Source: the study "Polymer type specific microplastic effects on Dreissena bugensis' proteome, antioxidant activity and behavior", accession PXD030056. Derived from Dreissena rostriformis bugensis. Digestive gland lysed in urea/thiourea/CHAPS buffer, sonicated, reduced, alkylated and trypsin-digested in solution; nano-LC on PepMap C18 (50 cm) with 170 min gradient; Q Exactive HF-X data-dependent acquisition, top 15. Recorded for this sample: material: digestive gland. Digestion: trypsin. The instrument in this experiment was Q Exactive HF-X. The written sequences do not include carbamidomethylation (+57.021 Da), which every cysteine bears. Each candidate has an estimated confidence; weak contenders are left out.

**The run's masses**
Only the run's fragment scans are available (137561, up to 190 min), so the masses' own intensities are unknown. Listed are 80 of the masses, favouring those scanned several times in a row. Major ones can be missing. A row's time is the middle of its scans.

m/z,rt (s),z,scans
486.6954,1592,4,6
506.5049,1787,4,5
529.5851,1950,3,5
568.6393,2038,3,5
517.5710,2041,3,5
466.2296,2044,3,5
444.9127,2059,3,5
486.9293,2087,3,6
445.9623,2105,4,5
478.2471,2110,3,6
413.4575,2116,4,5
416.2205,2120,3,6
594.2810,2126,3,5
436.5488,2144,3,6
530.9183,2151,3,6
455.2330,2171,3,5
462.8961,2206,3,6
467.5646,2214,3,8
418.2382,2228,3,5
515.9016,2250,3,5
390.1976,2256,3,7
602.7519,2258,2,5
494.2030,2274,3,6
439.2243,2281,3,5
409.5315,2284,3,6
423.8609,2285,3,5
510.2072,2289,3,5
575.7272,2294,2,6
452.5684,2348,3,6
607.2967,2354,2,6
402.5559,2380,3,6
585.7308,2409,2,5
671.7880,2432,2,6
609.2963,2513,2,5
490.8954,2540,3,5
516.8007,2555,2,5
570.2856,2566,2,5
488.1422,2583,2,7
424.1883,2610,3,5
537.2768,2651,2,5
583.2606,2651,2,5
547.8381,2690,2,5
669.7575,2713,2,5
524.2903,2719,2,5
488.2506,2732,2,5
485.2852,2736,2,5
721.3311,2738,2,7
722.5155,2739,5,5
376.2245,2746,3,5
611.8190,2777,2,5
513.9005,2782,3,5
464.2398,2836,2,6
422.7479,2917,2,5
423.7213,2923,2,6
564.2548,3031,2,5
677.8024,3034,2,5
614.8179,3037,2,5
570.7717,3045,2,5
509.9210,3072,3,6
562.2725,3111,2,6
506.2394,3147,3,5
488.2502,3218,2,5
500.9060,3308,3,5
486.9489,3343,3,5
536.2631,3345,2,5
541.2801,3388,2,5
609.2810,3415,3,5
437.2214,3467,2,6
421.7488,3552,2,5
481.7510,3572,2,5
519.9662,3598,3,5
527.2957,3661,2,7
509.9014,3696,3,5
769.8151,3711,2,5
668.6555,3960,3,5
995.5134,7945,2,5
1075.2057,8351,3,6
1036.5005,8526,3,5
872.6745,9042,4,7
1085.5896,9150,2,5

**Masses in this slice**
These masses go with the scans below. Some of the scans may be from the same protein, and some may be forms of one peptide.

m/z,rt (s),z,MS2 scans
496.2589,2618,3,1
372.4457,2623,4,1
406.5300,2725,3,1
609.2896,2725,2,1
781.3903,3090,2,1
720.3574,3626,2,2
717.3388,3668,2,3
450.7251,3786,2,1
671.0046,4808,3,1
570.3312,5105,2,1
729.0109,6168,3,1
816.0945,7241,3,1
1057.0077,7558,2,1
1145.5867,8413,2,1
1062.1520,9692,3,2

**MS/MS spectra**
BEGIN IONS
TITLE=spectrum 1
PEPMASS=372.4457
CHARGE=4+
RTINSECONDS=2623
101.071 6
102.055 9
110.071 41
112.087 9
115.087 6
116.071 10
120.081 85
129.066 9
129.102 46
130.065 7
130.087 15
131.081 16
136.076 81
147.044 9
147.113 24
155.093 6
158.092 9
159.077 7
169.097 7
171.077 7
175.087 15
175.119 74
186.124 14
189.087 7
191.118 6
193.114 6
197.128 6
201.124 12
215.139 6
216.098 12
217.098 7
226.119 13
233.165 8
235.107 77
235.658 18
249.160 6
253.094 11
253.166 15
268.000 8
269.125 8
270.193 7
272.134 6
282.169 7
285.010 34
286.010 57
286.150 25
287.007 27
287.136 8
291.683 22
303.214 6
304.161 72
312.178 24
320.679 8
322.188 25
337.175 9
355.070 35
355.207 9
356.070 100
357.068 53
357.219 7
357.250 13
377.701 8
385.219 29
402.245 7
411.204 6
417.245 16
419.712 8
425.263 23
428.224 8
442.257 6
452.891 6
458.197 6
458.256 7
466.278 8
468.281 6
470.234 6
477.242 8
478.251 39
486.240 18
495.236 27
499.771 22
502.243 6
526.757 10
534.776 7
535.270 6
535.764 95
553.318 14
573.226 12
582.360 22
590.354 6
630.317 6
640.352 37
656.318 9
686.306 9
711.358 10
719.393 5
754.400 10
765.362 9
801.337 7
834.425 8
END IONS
Shortlist:
1) LRDIGREDDLER	firm, 99%
Source protein: Hcy-binding domain-containing protein (DPMN_045404, A0A9D4I1D1, Dreissena polymorpha)
Fragment matches: {"y1": 175.119, "y2": 304.161, "y3": 417.245, "y8^2": 495.236, "b2": 270.193, "b3": 385.219, "b3^2": 193.114, "b8^2": 478.251, "b9^2": 535.764, "y1-NH3": 158.092, "y2-H2O": 286.150, "y2-NH3": 287.136, "b2-NH3": 253.166, "b9-H2O^2": 526.757, "int GRED": 458.197, "E immonium": 102.055, "R-NH3 immonium": 112.087}
Another precursor seems to contribute: DFTNSQLHR, 3+, precursor 373.18. Ions: y2 312.178, y3 425.263, y4 553.318, y5 640.352, y6 754.400

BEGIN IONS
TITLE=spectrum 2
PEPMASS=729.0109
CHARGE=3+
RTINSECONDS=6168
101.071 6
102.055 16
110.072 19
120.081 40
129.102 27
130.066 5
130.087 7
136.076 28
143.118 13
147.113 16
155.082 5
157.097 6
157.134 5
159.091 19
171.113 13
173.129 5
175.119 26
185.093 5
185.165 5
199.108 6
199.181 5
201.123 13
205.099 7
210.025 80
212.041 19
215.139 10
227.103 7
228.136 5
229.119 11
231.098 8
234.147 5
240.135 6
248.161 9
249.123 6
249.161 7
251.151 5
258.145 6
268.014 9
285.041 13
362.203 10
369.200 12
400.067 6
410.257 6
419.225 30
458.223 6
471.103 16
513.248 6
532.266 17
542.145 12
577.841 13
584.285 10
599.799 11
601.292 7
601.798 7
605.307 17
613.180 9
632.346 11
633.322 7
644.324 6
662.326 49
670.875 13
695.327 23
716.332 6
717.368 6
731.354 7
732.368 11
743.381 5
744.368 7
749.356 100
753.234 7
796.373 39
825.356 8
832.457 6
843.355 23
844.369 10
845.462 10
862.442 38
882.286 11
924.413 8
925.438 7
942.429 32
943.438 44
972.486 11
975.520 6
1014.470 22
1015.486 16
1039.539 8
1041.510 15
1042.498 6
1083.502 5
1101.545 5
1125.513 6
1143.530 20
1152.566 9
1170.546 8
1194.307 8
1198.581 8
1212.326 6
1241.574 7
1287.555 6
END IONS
Shortlist:
1) EFVHAGSDVVEAFTYYGHR via the M+1 peak	firm, 99%
Source protein: Hcy-binding domain-containing protein (DPMN_045404, A0A9D4I1D1, Dreissena polymorpha)
Fragment matches: {"y1": 175.119, "y3": 369.200, "y4": 532.266, "y5": 695.327, "y6": 796.373, "y7": 943.438, "y8": 1014.470, "y9": 1143.530, "b4": 513.248, "b5": 584.285, "b8": 843.355, "b9": 942.429, "b10": 1041.510, "b11": 1170.546, "b12": 1241.574, "y7-H2O": 925.438, "y9-H2O": 1125.513, "y11-H2O^2": 662.326, "b8-H2O": 825.356, "b9-H2O": 924.413, "a1": 102.055, "a2": 249.123, "H immonium": 110.072, "F immonium": 120.081, "Y immonium": 136.076}

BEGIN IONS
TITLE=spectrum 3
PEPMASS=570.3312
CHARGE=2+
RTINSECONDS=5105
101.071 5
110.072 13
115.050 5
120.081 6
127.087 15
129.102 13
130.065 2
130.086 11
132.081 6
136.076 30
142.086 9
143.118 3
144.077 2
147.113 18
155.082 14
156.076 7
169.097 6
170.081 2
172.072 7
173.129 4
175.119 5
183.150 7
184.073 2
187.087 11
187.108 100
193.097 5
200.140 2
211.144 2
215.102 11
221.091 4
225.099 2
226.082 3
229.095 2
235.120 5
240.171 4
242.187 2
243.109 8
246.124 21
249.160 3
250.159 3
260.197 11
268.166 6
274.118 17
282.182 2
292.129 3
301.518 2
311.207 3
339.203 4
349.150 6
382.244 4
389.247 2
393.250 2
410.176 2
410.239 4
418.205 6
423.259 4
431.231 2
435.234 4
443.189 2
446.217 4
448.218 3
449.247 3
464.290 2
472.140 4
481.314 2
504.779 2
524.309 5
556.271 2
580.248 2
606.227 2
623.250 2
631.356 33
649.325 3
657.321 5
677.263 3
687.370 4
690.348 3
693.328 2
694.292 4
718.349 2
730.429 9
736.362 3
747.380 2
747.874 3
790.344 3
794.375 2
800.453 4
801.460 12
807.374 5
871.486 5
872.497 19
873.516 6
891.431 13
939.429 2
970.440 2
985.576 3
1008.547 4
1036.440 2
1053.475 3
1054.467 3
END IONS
Shortlist:
1) GPLAAVPVPYR	firm, 99%
Source protein: Hcy-binding domain-containing protein (DPMN_045404, A0A9D4I1D1, Dreissena polymorpha)
Fragment matches: {"y1": 175.119, "y3": 435.234, "y5": 631.356, "y6": 730.429, "y7": 801.460, "y8": 872.497, "y9": 985.576, "b2": 155.082, "b3": 268.166, "b4": 339.203, "b5": 410.239, "y3-NH3": 418.205, "a2": 127.087, "a3": 240.171, "a4": 311.207, "a5": 382.244, "int PLA": 282.182, "int VPVP": 393.250, "Y immonium": 136.076}

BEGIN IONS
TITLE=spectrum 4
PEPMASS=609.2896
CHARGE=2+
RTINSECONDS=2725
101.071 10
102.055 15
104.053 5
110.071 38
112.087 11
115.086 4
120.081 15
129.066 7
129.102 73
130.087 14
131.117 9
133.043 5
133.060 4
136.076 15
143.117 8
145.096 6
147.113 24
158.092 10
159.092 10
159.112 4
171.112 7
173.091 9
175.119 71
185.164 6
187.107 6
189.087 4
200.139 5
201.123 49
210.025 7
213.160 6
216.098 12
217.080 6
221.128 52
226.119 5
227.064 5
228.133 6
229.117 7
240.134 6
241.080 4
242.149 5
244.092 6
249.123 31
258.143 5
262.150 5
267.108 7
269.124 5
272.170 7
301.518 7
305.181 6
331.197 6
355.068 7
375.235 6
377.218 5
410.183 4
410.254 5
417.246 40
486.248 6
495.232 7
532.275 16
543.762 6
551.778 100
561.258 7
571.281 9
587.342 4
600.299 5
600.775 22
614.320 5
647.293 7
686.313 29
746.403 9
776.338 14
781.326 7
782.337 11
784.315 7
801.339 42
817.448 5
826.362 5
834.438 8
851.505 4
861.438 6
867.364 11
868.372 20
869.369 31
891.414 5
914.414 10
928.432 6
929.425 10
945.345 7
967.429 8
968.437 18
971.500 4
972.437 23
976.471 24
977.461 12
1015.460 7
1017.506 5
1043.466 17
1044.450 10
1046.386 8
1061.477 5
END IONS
Against scan 1, this peptide measures about 269.19 Da lighter. Shared peaks include scan 1's y1, y3 and y8^2.
Shortlist:
1) DIGREDDLER	firm, 99%
Source protein: Hcy-binding domain-containing protein (DPMN_045404, A0A9D4I1D1, Dreissena polymorpha)
Fragment matches: {"y1": 175.119, "y3": 417.246, "y4": 532.275, "y5": 647.293, "y6": 776.338, "y8^2": 495.232, "y9^2": 551.778, "b2": 229.117, "b5": 571.281, "b6": 686.313, "b7": 801.339, "b8": 914.414, "b9": 1043.466, "y1-NH3": 158.092, "y8-NH3": 972.437, "b7-NH3": 784.315, "a2": 201.123, "a3": 258.143, "parent-NH3^2": 600.775, "E immonium": 102.055, "R-NH3 immonium": 112.087}

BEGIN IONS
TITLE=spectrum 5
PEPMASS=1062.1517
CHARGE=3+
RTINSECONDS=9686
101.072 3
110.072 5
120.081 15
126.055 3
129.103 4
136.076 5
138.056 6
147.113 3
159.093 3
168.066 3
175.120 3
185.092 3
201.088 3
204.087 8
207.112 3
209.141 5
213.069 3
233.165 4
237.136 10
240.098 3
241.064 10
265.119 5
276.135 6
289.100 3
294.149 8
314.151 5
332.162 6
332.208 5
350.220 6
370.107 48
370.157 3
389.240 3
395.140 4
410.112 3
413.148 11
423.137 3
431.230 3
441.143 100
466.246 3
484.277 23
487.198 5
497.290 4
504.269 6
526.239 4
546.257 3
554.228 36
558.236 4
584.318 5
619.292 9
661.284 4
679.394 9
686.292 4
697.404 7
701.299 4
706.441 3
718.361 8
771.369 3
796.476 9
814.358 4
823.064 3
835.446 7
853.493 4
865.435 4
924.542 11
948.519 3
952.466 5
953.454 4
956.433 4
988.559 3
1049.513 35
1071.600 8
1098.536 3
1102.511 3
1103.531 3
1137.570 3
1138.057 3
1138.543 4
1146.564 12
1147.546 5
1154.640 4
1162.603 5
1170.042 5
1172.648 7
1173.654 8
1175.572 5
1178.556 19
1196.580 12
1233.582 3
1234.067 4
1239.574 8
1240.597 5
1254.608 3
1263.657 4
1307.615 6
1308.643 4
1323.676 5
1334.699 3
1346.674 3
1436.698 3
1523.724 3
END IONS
Shortlist: unassigned

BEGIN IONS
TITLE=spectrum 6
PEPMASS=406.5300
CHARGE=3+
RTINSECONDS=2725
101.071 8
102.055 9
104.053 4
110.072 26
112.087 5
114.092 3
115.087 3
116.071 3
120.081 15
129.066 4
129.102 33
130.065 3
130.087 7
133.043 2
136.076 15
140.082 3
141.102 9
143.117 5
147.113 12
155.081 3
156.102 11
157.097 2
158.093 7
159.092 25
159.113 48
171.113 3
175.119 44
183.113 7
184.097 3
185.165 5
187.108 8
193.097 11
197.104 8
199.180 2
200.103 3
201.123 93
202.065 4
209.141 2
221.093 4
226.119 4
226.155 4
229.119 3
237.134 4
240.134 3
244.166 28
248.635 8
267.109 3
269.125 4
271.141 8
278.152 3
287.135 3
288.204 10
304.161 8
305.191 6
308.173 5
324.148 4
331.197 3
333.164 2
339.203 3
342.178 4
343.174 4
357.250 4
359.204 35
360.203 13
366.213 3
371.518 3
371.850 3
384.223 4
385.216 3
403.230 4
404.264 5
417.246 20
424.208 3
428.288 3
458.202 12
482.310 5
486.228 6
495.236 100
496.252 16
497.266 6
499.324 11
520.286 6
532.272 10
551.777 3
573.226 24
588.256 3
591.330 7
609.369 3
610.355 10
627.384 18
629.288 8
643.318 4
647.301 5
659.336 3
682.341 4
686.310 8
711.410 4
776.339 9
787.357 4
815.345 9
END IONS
Same neutral mass as scan 4, in a different charge state and at about the same time. The peaks in common include scan 4's b6, y1, y3, y4, y5, y6, y8^2 and y9^2.
Shortlist:
1) DIGREDDLER	firm, 99%
Source protein: Hcy-binding domain-containing protein (DPMN_045404, A0A9D4I1D1, Dreissena polymorpha)
Fragment matches: {"y1": 175.119, "y2": 304.161, "y3": 417.246, "y4": 532.272, "y5": 647.301, "y6": 776.339, "y8^2": 495.236, "y9^2": 551.777, "b2": 229.119, "b6": 686.310, "y1-NH3": 158.093, "y2-NH3": 287.135, "y5-H2O": 629.288, "y8-H2O^2": 486.228, "a2": 201.123, "int GRE": 343.174, "int GRED": 458.202, "E immonium": 102.055, "R-NH3 immonium": 112.087}

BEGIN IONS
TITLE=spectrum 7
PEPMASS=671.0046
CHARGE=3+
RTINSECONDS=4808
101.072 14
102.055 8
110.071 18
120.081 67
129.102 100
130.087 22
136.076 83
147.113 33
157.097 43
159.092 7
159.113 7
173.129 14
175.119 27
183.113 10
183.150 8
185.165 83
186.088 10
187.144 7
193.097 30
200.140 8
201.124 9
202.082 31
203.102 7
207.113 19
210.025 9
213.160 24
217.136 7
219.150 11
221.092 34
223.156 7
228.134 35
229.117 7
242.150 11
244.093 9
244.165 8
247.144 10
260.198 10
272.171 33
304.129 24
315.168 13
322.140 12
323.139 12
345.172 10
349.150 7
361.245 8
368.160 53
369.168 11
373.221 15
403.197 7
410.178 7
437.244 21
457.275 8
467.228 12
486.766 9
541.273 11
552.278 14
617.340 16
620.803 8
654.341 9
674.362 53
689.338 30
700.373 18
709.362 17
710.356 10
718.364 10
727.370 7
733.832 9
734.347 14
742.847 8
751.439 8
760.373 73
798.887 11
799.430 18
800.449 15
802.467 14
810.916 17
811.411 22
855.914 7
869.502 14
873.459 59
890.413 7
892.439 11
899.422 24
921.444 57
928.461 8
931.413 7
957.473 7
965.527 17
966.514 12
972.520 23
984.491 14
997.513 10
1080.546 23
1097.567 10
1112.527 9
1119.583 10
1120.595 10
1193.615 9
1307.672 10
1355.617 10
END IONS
Shortlist:
1) LVSNLQDQDMDRYATIK via the M+1 peak	firm, 99%
Source protein: Dimethylargininase (DPMN_154055, A0A9D4J9Z7, Dreissena polymorpha)
Fragment matches: {"y1": 147.113, "y2": 260.198, "y3": 361.245, "y6": 751.439, "y8": 997.513, "y9": 1112.527, "y10^2": 620.803, "y11": 1355.617, "y13^2": 798.887, "y14^2": 855.914, "y15^2": 899.422, "b2": 213.160, "y1-H2O": 129.102, "y1-NH3": 130.087, "y12-NH3^2": 733.832, "y15-H2O^2": 890.413, "a2": 185.165, "Q immonium": 101.072, "Y immonium": 136.076}

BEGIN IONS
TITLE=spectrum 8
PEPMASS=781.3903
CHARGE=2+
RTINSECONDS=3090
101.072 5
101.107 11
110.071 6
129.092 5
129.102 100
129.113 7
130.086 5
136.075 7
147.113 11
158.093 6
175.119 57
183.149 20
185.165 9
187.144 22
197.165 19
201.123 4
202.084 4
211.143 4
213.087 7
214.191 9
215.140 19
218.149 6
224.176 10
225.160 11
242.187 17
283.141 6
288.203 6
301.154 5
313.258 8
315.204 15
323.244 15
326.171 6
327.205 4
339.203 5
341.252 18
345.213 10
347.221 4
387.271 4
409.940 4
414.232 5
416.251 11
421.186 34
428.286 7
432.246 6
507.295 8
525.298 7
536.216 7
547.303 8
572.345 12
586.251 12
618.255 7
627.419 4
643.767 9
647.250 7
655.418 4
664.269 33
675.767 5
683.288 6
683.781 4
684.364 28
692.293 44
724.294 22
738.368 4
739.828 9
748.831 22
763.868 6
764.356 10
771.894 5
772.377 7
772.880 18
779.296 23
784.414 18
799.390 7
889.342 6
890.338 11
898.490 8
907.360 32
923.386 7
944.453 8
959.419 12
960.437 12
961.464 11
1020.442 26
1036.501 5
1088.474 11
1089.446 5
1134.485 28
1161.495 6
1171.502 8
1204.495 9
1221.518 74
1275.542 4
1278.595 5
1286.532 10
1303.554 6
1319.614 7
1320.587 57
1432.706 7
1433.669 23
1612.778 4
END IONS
Shortlist:
1) KLVSNLQDQDMDR	good, 90%
Source protein: Dimethylargininase (DPMN_154055, A0A9D4J9Z7, Dreissena polymorpha)
Fragment matches: {"y1": 175.119, "y3": 421.186, "y4": 536.216, "y5": 664.269, "y6": 779.296, "y7": 907.360, "y8": 1020.442, "y9": 1134.485, "y10": 1221.518, "y11": 1320.587, "y12": 1433.669, "b2": 242.187, "b3": 341.252, "b4": 428.286, "b6": 655.418, "b8": 898.490, "y1-NH3": 158.093, "y5-NH3": 647.250, "y7-H2O": 889.342, "y7-NH3": 890.338, "y10-NH3": 1204.495, "y11-NH3": 1303.554, "b2-H2O": 224.176, "b2-NH3": 225.160, "b3-H2O": 323.244, "b5-NH3": 525.298, "a1": 101.107, "a2": 214.191, "a3": 313.258, "a6": 627.419, "parent-H2O^2": 772.377, "parent-NH3^2": 772.880, "int SN": 202.084, "int LVSN": 414.232, "Q immonium": 101.072, "R immonium": 129.113}

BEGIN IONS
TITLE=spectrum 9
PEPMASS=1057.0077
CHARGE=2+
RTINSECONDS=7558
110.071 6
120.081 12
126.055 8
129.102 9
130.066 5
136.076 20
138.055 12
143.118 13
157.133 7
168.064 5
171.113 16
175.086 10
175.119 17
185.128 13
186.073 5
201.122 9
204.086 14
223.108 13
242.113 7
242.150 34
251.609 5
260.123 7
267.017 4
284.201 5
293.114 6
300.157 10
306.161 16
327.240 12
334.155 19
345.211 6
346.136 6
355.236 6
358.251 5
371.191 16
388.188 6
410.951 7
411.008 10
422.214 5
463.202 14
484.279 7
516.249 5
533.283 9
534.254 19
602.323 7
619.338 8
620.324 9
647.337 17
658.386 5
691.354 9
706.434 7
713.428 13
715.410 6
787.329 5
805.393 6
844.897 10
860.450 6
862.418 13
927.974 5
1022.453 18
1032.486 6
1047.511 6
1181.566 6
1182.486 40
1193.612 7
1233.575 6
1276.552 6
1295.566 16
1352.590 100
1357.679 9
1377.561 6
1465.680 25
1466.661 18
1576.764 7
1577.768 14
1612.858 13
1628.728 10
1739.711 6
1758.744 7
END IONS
Shortlist:
1) AIGIEYIGLCCGNASNLMR via the M+1 peak	firm, 99%
Source protein: Hcy-binding domain-containing protein (DPMN_045404, A0A9D4I1D1, Dreissena polymorpha)
Fragment matches: {"y1": 175.119, "y2": 306.161, "y4": 533.283, "y5": 620.324, "y6": 691.354, "y7": 805.393, "y8": 862.418, "y9": 1022.453, "y10": 1182.486, "y11": 1295.566, "y12": 1352.590, "y13": 1465.680, "y14": 1628.728, "b2": 185.128, "b3": 242.150, "b4": 355.236, "b5": 484.279, "b6": 647.337, "a2": 157.133, "a4": 327.240, "parent-H2O^2": 1047.511, "int IG-CO": 143.118, "int IG": 171.113, "int EY": 293.114, "int GIE": 300.157, "Y immonium": 136.076}

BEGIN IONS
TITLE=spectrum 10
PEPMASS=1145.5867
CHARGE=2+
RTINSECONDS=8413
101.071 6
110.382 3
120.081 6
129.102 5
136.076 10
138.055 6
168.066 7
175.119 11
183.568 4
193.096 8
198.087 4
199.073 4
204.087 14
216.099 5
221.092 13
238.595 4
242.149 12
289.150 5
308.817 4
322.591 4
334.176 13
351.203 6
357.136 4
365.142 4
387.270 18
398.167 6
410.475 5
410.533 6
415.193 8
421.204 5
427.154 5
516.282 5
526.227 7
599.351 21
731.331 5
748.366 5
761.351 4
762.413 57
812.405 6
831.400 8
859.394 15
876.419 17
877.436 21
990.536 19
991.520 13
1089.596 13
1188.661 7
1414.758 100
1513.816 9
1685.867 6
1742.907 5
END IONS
Shortlist:
1) GYLQSGGNVPEVVLDYPDLVR	firm, 99%
Source protein: Hcy-binding domain-containing protein (DPMN_045404, A0A9D4I1D1, Dreissena polymorpha)
Fragment matches: {"y1": 175.119, "y3": 387.270, "y5": 599.351, "y6": 762.413, "y7": 877.436, "y9": 1089.596, "y10": 1188.661, "y12": 1414.758, "y13": 1513.816, "b2": 221.092, "b3": 334.176, "b9": 876.419, "b9-NH3": 859.394, "a2": 193.096, "int QS-H2O": 198.087, "int QS": 216.099, "int LQ": 242.149, "Q immonium": 101.071, "Y immonium": 136.076}

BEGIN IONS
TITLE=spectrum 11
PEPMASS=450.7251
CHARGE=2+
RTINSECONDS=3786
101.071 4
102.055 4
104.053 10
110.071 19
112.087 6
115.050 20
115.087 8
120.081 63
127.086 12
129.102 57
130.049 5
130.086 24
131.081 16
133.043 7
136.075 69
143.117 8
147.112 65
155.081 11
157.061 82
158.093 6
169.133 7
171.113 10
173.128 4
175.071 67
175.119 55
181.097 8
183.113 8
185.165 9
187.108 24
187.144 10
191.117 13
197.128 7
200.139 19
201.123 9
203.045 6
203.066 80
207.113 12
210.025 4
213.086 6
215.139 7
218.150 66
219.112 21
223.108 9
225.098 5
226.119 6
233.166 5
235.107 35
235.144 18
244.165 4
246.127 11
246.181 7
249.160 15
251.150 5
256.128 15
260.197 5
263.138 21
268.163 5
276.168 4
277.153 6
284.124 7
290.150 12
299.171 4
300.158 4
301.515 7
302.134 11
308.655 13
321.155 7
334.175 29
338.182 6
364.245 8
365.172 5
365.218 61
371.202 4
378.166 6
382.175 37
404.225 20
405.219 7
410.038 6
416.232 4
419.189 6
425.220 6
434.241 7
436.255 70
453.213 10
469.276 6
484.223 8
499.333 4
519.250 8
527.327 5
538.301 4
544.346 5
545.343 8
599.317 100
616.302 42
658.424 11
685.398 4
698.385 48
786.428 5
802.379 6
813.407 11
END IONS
Shortlist:
1) SDVYAFAK	firm, 99%
Source protein: Hcy-binding domain-containing protein (DPMN_045404, A0A9D4I1D1, Dreissena polymorpha)
Fragment matches: {"y1": 147.112, "y2": 218.150, "y3": 365.218, "y4": 436.255, "y5": 599.317, "y6": 698.385, "y7": 813.407, "b2": 203.066, "b3": 302.134, "y1-H2O": 129.102, "y1-NH3": 130.086, "y2-H2O": 200.139, "y2-NH3": 201.123, "b3-H2O": 284.124, "a2": 175.071, "int AF-CO": 191.117, "int YA-CO": 207.113, "int AF": 219.112, "int YA": 235.107, "int VY-CO": 235.144, "int VY": 263.138, "int AFA": 290.150, "int VYA": 334.175, "int DVY": 378.166, "int YAF": 382.175, "int YAFA": 453.213, "F immonium": 120.081, "Y immonium": 136.075}

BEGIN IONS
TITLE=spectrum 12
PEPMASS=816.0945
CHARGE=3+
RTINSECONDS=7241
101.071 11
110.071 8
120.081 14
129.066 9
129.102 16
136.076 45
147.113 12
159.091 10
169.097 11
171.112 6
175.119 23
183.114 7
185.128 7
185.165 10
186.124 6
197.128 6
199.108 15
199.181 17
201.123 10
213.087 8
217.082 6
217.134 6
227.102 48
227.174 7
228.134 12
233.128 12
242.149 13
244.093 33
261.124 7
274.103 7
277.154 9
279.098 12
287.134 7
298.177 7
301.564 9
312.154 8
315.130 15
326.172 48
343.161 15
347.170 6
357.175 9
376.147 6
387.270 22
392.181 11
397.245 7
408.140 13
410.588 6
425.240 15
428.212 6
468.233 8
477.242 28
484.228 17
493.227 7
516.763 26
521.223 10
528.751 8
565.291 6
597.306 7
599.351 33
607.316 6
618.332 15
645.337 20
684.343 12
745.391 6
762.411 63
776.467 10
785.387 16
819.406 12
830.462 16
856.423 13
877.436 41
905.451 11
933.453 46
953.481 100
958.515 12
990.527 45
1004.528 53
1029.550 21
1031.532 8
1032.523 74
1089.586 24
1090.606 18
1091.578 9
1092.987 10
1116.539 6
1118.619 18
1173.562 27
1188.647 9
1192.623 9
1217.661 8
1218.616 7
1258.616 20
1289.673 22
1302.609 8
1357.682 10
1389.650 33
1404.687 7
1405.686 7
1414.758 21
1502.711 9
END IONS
Against scan 10, this peptide measures about 156.10 Da heavier. Recurring here: scan 10's y1, y3, y5, y6, y7, y9, y10 and y12. Moved by the same mass: scan 10's b9 to 1032.523 (b10 here).
Shortlist:
1) RGYLQSGGNVPEVVLDYPDLVR	firm, 99%
Source protein: Hcy-binding domain-containing protein (DPMN_045404, A0A9D4I1D1, Dreissena polymorpha)
Fragment matches: {"y1": 175.119, "y3": 387.270, "y5": 599.351, "y6": 762.411, "y7": 877.436, "y8": 990.527, "y9": 1089.586, "y10": 1188.647, "y12": 1414.758, "b5": 618.332, "b8": 819.406, "b9": 933.453, "b10": 1032.523, "b10^2": 516.763, "b11^2": 565.291, "b12": 1258.616, "b13": 1357.682, "y6-NH3": 745.391, "a9": 905.451, "a10": 1004.528, "int VPE": 326.172, "int DYP": 376.147, "int LDY": 392.181, "int VPEV": 425.240, "Q immonium": 101.071, "Y immonium": 136.076}

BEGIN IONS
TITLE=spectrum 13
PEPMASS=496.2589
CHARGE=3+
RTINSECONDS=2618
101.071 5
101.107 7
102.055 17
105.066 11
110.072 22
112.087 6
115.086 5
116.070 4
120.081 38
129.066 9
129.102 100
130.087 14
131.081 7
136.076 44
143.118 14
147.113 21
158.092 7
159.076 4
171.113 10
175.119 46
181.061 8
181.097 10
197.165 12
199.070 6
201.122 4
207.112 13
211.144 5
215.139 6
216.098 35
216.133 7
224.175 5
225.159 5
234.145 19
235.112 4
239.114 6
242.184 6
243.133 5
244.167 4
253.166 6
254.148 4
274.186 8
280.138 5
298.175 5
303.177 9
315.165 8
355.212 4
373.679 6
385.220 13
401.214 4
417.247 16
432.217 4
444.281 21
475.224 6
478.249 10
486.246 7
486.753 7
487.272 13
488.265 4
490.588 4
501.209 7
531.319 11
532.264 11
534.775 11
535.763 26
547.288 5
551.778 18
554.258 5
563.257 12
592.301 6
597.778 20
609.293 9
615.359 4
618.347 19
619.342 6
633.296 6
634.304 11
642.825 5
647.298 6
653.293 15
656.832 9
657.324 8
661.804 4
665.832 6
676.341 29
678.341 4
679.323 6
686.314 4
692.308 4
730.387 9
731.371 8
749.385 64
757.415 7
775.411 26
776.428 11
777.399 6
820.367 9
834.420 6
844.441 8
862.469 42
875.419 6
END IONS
The same neutral mass as scan 1, in a different charge state and at about the same time. Recurring here: that scan's b3, b8^2, b9^2, y1 and y3.
Shortlist:
1) LRDIGREDDLER	firm, 99%
Source protein: Hcy-binding domain-containing protein (DPMN_045404, A0A9D4I1D1, Dreissena polymorpha)
Fragment matches: {"y1": 175.119, "y3": 417.247, "y4": 532.264, "y5": 647.298, "y9^2": 551.778, "y10^2": 609.293, "b3": 385.220, "b8^2": 478.249, "b9^2": 535.763, "b10^2": 592.301, "b11^2": 656.832, "y1-NH3": 158.092, "y11-H2O^2": 678.341, "b2-NH3": 253.166, "parent-NH3^3": 490.588, "E immonium": 102.055, "R-NH3 immonium": 112.087}

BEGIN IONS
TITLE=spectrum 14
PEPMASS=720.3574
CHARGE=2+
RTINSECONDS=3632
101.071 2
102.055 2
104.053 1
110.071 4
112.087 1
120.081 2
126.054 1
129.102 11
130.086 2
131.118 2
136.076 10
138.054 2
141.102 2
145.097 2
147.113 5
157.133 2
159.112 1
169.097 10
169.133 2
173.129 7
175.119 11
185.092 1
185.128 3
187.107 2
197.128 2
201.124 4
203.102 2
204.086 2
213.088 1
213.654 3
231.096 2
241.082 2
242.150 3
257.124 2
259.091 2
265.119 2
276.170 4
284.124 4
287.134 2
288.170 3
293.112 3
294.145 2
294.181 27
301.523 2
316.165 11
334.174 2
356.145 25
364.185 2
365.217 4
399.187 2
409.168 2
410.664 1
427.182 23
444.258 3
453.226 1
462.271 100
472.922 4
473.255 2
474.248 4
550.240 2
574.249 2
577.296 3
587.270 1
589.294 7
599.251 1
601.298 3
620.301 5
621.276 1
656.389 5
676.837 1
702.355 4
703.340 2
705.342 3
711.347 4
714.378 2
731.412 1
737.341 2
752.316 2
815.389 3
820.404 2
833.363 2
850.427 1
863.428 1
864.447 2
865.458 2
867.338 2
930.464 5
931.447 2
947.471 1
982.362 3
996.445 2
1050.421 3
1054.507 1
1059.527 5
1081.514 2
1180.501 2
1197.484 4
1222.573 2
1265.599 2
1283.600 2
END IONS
Shortlist: no reliable match

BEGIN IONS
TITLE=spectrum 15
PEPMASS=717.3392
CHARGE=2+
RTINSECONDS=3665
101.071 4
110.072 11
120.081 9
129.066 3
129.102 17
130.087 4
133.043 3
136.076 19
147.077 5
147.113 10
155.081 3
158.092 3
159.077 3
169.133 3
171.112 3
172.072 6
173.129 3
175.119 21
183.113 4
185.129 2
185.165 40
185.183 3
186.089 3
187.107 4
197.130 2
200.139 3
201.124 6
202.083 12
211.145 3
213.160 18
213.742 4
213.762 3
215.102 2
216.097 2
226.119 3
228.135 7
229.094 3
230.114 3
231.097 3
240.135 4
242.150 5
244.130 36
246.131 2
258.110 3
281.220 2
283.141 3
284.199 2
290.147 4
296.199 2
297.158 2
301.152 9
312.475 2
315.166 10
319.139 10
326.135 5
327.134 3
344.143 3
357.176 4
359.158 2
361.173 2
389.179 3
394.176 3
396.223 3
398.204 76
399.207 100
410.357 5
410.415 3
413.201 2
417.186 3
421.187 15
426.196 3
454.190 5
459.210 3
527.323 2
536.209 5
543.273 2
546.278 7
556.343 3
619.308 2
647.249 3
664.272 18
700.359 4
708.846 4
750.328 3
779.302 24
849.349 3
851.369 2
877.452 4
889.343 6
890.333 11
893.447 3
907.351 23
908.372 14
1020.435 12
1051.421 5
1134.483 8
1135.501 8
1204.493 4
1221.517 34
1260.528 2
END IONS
Against scan 8, the neutral mass is about 128.10 Da lighter. The peaks in common include that scan's y3, y4, y5, y6, y7, y8, y9 and y10. Shifted by that mass: that scan's b6 to 527.323 (b5 here).
Shortlist:
1) LVSNLQDQDMDR	firm, 99%
Source protein: Dimethylargininase (DPMN_154055, A0A9D4J9Z7, Dreissena polymorpha)
Fragment matches: {"y1": 175.119, "y2": 290.147, "y3": 421.187, "y4": 536.209, "y5": 664.272, "y6": 779.302, "y7": 907.351, "y7^2": 454.190, "y8": 1020.435, "y9": 1134.483, "y10": 1221.517, "b2": 213.160, "b5": 527.323, "y1-NH3": 158.092, "y5-NH3": 647.249, "y7-H2O": 889.343, "y7-NH3": 890.333, "y10-NH3": 1204.493, "b4-H2O": 396.223, "a2": 185.165, "int VSN-H2O": 283.141, "int SNL-H2O": 297.158, "int VSN": 301.152, "int SNL": 315.166, "int LQD": 357.176, "Q immonium": 101.071}

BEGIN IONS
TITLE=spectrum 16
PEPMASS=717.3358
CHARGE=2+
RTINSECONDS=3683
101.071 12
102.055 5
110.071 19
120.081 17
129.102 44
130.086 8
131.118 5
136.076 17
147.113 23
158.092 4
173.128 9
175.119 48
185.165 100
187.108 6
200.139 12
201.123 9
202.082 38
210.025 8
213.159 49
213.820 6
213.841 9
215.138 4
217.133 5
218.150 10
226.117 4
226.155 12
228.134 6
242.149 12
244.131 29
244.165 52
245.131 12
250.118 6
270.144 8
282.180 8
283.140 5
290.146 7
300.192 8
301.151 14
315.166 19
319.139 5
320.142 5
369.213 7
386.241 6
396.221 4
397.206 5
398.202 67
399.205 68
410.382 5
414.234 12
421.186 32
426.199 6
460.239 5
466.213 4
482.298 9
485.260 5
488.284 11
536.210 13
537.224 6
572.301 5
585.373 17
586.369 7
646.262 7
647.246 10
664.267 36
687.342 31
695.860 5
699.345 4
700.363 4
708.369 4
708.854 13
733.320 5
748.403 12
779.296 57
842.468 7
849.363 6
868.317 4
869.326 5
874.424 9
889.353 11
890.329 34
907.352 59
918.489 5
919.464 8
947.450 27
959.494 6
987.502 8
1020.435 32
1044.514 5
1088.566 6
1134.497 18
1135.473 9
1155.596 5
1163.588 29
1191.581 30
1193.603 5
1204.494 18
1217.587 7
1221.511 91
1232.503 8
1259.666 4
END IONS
The same precursor as scan 15 and at about the same time. The peaks in common include that scan's y2, y3, y4, y5, y6, y7, y8 and y10.
Shortlist:
1) LVSNLQDQDMDR	firm, 99%
Source protein: Dimethylargininase (DPMN_154055, A0A9D4J9Z7, Dreissena polymorpha)
Fragment matches: {"y1": 175.119, "y2": 290.146, "y3": 421.186, "y4": 536.210, "y5": 664.267, "y6": 779.296, "y7": 907.352, "y8": 1020.435, "y10": 1221.511, "b2": 213.159, "b3": 300.192, "b4": 414.234, "y1-NH3": 158.092, "y5-H2O": 646.262, "y5-NH3": 647.246, "y7-H2O": 889.353, "y7-NH3": 890.329, "y10-NH3": 1204.494, "b3-H2O": 282.180, "b4-H2O": 396.221, "b4-NH3": 397.206, "a2": 185.165, "a4": 386.241, "int VS": 187.108, "int NL-CO": 200.139, "int SN": 202.082, "int NL": 228.134, "int LQ": 242.149, "int VSN-H2O": 283.140, "int VSN": 301.151, "int SNL": 315.166, "Q immonium": 101.071}

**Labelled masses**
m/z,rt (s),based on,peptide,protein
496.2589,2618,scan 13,LRDIGREDDLER,Hcy-binding domain-containing protein (A0A9D4I1D1)
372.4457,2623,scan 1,LRDIGREDDLER,Hcy-binding domain-containing protein (A0A9D4I1D1)
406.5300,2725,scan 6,DIGREDDLER,Hcy-binding domain-containing protein (A0A9D4I1D1)
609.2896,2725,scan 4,DIGREDDLER,Hcy-binding domain-containing protein (A0A9D4I1D1)
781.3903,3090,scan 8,KLVSNLQDQDMDR,Dimethylargininase (A0A9D4J9Z7)
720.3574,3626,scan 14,unknown,-
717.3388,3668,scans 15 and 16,LVSNLQDQDMDR,Dimethylargininase (A0A9D4J9Z7)
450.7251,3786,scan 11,SDVYAFAK,Hcy-binding domain-containing protein (A0A9D4I1D1)
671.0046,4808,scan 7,LVSNLQDQDMDRYATIK via the M+1 peak,Dimethylargininase (A0A9D4J9Z7)
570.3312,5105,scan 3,GPLAAVPVPYR,Hcy-binding domain-containing protein (A0A9D4I1D1)
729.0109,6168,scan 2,EFVHAGSDVVEAFTYYGHR via the M+1 peak,Hcy-binding domain-containing protein (A0A9D4I1D1)
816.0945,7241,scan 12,RGYLQSGGNVPEVVLDYPDLVR,Hcy-binding domain-containing protein (A0A9D4I1D1)
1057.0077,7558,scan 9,AIGIEYIGLCCGNASNLMR via the M+1 peak,Hcy-binding domain-containing protein (A0A9D4I1D1)
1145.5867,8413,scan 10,GYLQSGGNVPEVVLDYPDLVR,Hcy-binding domain-containing protein (A0A9D4I1D1)
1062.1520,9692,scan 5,unknown,-

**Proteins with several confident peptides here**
- Scans 1, 2, 3, 4, 6, 9, 10, 11, 12 and 13: 8 peptides of Hcy-binding domain-containing protein (DPMN_045404, A0A9D4I1D1, Dreissena polymorpha). These scans cover residues 32-53, 58-76, 79-90, 234-244, 277-284 and 288-306 of its 366 residues.
- Scans 7, 8, 15 and 16: 3 peptides of Dimethylargininase (DPMN_154055, A0A9D4J9Z7, Dreissena polymorpha). These scans cover residues 285-302 of its 305 residues.